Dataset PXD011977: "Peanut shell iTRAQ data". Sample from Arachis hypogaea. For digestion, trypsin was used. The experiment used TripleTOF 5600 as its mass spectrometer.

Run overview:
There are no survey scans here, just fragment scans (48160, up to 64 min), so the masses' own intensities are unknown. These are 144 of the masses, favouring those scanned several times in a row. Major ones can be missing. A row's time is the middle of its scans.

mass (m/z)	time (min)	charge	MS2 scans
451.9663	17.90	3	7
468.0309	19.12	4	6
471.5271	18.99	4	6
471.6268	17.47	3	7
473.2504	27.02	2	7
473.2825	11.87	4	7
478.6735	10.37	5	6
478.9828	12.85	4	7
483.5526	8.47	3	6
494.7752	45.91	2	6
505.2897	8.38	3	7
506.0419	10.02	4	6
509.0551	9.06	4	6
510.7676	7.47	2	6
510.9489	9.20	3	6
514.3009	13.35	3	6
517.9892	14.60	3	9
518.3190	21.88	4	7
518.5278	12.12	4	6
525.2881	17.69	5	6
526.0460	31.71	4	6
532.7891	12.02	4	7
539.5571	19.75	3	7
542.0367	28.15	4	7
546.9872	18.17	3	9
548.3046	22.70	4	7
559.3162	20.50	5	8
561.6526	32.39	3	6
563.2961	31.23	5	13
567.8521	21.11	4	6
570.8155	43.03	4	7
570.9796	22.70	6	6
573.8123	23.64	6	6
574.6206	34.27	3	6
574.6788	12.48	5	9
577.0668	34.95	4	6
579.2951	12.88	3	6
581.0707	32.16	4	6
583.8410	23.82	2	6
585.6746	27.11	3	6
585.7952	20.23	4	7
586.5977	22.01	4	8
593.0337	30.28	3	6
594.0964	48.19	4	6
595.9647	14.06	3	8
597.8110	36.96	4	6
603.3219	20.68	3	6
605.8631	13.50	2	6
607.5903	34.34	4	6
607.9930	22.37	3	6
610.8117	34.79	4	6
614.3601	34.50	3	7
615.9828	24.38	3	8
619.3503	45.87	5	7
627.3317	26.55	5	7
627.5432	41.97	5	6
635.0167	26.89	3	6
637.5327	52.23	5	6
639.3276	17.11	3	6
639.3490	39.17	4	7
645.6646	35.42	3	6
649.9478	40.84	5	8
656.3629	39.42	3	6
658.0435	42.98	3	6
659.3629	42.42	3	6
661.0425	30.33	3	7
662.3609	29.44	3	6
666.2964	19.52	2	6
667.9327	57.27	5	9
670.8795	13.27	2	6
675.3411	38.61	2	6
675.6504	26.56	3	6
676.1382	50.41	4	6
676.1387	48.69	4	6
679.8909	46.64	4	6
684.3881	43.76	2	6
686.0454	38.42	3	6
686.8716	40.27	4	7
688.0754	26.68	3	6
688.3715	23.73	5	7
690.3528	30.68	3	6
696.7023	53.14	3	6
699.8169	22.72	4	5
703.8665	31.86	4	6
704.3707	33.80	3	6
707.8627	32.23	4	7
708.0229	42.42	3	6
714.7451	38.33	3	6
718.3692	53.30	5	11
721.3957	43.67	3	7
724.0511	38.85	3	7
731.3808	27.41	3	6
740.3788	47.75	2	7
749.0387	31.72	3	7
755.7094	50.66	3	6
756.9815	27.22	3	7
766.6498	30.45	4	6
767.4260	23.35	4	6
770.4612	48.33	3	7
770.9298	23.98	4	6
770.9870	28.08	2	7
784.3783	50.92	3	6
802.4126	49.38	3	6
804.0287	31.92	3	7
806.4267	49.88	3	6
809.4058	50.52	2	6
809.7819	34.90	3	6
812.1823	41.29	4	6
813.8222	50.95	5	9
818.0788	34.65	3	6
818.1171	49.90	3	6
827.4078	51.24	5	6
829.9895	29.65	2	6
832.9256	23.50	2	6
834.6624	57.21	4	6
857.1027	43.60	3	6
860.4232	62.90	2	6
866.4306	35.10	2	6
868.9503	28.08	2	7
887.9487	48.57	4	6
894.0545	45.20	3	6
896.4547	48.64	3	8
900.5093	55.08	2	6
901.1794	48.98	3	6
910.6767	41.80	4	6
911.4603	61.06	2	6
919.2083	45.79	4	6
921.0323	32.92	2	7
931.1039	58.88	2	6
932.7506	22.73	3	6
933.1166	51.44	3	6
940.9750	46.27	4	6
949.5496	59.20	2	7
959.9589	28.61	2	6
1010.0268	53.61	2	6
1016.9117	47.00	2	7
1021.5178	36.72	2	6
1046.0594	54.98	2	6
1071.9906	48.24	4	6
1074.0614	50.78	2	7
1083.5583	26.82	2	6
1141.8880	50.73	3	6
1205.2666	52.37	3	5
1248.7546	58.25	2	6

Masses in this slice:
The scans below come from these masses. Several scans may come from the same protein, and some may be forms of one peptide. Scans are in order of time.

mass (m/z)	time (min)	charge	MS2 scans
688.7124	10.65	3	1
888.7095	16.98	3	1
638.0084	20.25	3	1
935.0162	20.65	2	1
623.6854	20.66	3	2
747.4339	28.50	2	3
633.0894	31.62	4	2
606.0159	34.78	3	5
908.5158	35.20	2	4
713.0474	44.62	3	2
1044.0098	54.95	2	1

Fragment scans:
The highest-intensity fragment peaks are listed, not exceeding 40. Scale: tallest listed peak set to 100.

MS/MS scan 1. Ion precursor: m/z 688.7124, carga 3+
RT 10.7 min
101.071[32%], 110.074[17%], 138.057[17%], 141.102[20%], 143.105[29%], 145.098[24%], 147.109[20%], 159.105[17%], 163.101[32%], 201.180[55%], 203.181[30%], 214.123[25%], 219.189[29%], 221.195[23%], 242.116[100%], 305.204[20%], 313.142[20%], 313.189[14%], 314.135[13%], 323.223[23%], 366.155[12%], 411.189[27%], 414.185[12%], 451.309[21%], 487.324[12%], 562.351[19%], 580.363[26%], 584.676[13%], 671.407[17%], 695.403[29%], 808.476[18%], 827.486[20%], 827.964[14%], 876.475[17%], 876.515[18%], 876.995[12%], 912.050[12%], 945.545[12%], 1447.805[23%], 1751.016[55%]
Ions assigned:
101.07	Imm-Q
242.12	b2
314.14	PTD internal
411.19	PPTD internal
562.35	y2-18
580.36	y2
584.68	y10^3
671.41	y6^2
808.48	y4
827.96	y9^2
876.52	y10^2
Top candidate: [Acetyl]-AQAPPTDTK[iTRAQ8plex]LDEK[iTRAQ8plex]
Chance of being right: 99%

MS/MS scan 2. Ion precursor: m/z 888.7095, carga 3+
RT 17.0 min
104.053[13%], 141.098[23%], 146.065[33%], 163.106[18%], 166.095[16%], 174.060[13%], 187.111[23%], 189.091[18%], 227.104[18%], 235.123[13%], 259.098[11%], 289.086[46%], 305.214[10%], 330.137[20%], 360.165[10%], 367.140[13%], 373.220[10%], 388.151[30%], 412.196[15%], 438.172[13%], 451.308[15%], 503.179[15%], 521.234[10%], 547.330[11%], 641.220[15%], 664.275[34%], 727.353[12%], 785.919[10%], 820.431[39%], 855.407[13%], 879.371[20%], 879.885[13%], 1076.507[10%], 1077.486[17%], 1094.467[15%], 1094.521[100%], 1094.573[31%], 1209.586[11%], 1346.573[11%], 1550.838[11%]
Ions assigned:
104.05	Imm-M
146.07	a1
174.06	b1
227.10	PE internal
289.09	b2
360.17	a3
388.15	b3
438.17	ANHD internal
503.18	b4
727.35	y6
855.41	y7
1076.51	y10-18
1077.49	y10-17
1094.52	y10
Top candidate: [Acetyl]-MDVDSSMVPEANHDPAAQNHTAER
Chance of being right: 90%

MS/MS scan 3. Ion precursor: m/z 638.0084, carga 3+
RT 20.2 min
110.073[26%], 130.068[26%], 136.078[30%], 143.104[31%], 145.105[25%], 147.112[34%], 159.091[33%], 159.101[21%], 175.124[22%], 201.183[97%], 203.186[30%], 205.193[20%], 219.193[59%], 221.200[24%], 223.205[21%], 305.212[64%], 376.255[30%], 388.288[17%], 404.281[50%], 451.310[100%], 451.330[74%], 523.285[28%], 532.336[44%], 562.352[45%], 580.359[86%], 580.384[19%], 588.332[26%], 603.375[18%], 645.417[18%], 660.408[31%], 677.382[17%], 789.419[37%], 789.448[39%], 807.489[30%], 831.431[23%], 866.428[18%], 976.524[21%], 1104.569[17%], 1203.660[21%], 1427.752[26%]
Ions assigned:
159.09	Imm-W
305.21	tag ion
404.28	b1
451.31	y1
532.34	b2
562.35	y2-18
580.36	y2
603.38	b3
660.41	b4
789.45	b5
1104.57	b7
Top candidate: [iTRAQ8plex]-VQAGEWEEVEK[iTRAQ8plex]
Chance of being right: 99%

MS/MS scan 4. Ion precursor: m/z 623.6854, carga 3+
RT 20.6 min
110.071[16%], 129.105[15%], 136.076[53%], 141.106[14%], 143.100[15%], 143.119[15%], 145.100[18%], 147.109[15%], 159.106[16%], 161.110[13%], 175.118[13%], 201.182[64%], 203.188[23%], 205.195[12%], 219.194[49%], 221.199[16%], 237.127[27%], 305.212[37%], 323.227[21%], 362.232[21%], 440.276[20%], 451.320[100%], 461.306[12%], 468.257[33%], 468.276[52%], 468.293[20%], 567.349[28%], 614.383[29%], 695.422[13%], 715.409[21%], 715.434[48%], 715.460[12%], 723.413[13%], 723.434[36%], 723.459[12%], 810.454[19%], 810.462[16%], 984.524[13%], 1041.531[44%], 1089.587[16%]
Ions assigned:
136.08	Imm-Y
305.21	tag ion
440.28	a1
451.32	y1
468.28	b1
567.35	b2
614.38	y2
715.43	y3
723.43	b4
810.46	b5
984.52	b7
1041.53	b8
Top candidate: [iTRAQ8plex]-YVGVSSSGITYK[iTRAQ8plex]
Chance of being right: 99%

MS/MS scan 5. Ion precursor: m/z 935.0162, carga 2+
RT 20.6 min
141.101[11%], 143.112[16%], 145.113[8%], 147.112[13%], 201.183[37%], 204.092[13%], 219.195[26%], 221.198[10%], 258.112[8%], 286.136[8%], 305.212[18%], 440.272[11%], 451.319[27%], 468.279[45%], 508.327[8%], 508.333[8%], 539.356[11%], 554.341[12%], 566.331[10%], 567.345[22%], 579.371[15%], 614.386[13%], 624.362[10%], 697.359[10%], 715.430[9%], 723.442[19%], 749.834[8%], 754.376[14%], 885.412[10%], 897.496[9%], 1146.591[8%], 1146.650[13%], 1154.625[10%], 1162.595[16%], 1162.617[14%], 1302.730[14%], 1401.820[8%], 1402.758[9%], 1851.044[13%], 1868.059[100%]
The same neutral mass as scan 4, in a different charge state and at about the same time. Recurring here: scan 4's b1, b2, b4, y1, y2 and y3.
Ions assigned:
305.21	tag ion
440.27	a1
451.32	y1
468.28	b1
539.36	a2
567.35	b2
614.39	y2
624.36	b3
715.43	y3
723.44	b4
897.50	b6
1146.65	y8
1154.63	b9
1302.73	y10
Top candidate: [iTRAQ8plex]-YVGVSSSGITYK[iTRAQ8plex]
Chance of being right: 99%

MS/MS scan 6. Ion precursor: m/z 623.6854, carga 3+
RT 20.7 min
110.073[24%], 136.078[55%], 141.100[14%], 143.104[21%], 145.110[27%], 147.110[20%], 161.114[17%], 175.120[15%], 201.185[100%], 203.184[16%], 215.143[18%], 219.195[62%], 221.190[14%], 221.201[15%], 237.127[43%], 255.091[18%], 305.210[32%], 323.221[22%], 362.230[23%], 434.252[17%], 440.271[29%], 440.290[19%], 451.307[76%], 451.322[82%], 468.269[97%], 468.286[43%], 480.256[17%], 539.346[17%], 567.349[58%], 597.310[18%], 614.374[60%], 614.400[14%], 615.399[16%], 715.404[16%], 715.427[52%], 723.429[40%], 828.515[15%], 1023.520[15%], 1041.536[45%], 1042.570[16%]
Same precursor as scan 4 and at about the same time. Shared peaks include that scan's b1, b2, b4, b8, y1, y2 and y3.
Ions assigned:
136.08	Imm-Y
305.21	tag ion
440.27	a1
451.32	y1
468.27	b1
539.35	a2
567.35	b2
614.37	y2
715.43	y3
723.43	b4
828.52	y4
1023.52	b8-18
1041.54	b8
1042.57	y7-17
Top candidate: [iTRAQ8plex]-YVGVSSSGITYK[iTRAQ8plex]
Chance of being right: 99%

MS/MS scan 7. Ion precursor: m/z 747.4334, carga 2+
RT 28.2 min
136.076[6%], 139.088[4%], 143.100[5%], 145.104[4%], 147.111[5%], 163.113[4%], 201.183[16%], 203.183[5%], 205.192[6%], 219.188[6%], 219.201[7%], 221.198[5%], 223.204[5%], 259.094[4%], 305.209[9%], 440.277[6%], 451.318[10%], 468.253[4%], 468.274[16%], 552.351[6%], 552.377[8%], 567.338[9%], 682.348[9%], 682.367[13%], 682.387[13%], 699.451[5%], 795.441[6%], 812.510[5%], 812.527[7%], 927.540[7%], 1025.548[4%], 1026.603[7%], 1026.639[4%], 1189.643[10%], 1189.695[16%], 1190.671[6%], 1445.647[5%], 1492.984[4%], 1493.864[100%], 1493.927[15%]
Ions assigned:
136.08	Imm-Y
305.21	tag ion
440.28	a1
451.32	y1
468.27	b1
552.35	y2
567.34	b2
682.37	b3
795.44	b4
812.51	y4
927.54	y5
1025.55	b6-18
1026.60	y6
1493.86	precursor
Top candidate: [iTRAQ8plex]-YVDIFTK[iTRAQ8plex]
Chance of being right: 99%

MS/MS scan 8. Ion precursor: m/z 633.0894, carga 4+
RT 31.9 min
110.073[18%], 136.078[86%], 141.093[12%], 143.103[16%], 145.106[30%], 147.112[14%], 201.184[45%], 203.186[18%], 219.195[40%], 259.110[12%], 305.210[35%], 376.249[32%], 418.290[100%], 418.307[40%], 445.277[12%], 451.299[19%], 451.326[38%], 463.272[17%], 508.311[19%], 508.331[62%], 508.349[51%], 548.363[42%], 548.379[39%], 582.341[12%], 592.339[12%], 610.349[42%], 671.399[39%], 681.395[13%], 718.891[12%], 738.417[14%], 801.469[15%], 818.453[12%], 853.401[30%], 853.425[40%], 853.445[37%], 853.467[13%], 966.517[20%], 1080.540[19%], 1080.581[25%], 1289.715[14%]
Ions assigned:
110.07	Imm-H
136.08	Imm-Y
305.21	tag ion
418.29	b1
451.33	y1
548.36	y2
718.89	y10^2
801.47	b5
1289.72	y9
Top candidate: [iTRAQ8plex]-IPTANYEFGATFIDHPK[iTRAQ8plex]
Chance of being right: 90%
Probably co-isolated: [iTRAQ8plex]-ASFAGDLNFYGK[iTRAQ8plex] [z=3] - b3 610.35, y3 671.40, b6 853.43, b7 966.52

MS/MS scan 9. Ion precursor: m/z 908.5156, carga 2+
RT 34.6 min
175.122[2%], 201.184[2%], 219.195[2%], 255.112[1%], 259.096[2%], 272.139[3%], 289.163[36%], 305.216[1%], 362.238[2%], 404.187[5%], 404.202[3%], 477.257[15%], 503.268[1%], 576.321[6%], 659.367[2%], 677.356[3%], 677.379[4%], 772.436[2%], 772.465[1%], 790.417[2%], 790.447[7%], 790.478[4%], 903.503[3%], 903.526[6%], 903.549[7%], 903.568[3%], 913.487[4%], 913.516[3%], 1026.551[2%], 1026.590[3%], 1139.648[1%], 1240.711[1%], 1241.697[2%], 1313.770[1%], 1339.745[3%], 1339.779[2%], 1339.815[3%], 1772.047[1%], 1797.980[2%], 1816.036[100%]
Ions assigned:
175.12	y1
272.14	y2-17
289.16	y2
362.24	b1
404.19	y3
477.26	b2
576.32	b3
659.37	b4-18
677.38	b4
772.44	b5-18
790.45	b5
903.55	b6
913.52	y8
1026.59	y9
1240.71	y11
1339.78	y12
1816.04	precursor
Top candidate: [iTRAQ8plex]-GDVTILPTLVVN[Deamidated]NR
Chance of being right: 99%

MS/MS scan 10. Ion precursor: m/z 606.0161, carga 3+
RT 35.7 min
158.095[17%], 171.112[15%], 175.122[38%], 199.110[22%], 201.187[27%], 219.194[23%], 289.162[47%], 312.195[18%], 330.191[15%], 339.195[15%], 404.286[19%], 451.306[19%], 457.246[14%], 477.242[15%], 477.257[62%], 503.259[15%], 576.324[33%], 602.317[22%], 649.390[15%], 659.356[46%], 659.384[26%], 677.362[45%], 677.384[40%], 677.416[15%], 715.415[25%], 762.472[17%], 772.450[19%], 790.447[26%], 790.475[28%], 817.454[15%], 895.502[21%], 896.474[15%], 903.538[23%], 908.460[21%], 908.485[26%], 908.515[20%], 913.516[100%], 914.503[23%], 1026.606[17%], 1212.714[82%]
The same neutral mass as scan 9, at another charge. Recurring here: that scan's b2, b3, b4, b6, y1, y2, y8 and y9.
Ions assigned:
158.10	y1-17
171.11	PT-28 internal
175.12	y1
199.11	PT internal
289.16	y2
312.20	LPT internal
477.26	b2
503.26	y4
576.32	b3
602.32	y5
649.39	a4
659.36	b4-18
677.38	b4
715.42	y6
762.47	a5
772.45	b5-18
790.48	b5
895.50	y8-18
896.47	y8-17
903.54	b6
913.52	y8
1026.61	y9
Top candidate: [iTRAQ8plex]-GDVTILPTLVVN[Deamidated]NR
Chance of being right: 90%
Alternatives: [iTRAQ8plex]-GDVTILPTLVVNN[Deamidated]R (confidence 5%)
These differ only in where the modification sits.

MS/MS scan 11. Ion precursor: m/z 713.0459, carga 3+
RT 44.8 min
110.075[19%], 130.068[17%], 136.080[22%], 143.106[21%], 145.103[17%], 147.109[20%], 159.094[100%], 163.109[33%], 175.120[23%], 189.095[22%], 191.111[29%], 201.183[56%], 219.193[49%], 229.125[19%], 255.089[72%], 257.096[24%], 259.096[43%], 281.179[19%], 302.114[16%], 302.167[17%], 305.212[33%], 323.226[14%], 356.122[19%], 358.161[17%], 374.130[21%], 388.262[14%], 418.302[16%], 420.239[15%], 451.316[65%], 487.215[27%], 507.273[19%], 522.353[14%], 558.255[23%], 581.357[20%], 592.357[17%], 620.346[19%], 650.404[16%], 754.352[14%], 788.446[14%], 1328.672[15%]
Ions assigned: none made
Top candidate: not identified

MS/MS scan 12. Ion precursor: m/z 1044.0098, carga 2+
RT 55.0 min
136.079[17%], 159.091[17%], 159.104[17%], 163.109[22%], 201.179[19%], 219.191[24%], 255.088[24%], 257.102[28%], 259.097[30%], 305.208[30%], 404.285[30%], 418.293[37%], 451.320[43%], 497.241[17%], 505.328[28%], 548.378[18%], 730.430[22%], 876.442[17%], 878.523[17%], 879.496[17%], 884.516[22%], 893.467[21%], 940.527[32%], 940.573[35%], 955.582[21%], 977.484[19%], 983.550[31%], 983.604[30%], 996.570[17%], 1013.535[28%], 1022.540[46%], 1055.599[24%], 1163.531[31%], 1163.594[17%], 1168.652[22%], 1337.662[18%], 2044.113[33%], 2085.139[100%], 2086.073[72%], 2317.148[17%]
Ions assigned: none made
Top candidate: not identified

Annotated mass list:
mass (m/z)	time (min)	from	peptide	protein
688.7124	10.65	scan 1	[Acetyl]-AQAPPTDTK[iTRAQ8plex]LDEK[iTRAQ8plex]	Mitochondrial import receptor subunit TOM40-1 (A0A444ZU48)
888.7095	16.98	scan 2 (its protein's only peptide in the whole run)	[Acetyl]-MDVDSSMVPEANHDPAAQNHTAER	Serine/threonine-protein phosphatase (A0A445A6G8) (rests on one peptide)
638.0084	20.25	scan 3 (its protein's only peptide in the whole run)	[iTRAQ8plex]-VQAGEWEEVEK[iTRAQ8plex]	CTLH domain-containing protein (A0A444YJL3) (rests on one peptide)
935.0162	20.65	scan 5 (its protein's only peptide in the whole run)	[iTRAQ8plex]-YVGVSSSGITYK[iTRAQ8plex]	ENTH domain-containing protein (A0A444YVZ3) (rests on one peptide)
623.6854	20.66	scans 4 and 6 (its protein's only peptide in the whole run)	[iTRAQ8plex]-YVGVSSSGITYK[iTRAQ8plex]	ENTH domain-containing protein (A0A444YVZ3) (rests on one peptide)
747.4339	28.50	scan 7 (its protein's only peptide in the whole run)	[iTRAQ8plex]-YVDIFTK[iTRAQ8plex]	glutathione transferase (A0A444YMV2) (rests on one peptide)
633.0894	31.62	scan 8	[iTRAQ8plex]-IPTANYEFGATFIDHPK[iTRAQ8plex]	Mitochondrial import receptor subunit TOM40-1 (A0A444ZU48)
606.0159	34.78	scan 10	[iTRAQ8plex]-GDVTILPTLVVN[Deamidated]NR (site uncertain)	EGF-like domain-containing protein (A0A445BF67)
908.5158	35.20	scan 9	[iTRAQ8plex]-GDVTILPTLVVN[Deamidated]NR	EGF-like domain-containing protein (A0A445BF67)
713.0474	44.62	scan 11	unknown	-
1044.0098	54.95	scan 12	unknown	-

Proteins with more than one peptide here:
- Scans 1 and 8: 2 peptides of Mitochondrial import receptor subunit TOM40-1 (Ahy_B03g062440, A0A444ZU48). These scans cover residues 2-14 and 80-96 of its 302 residues.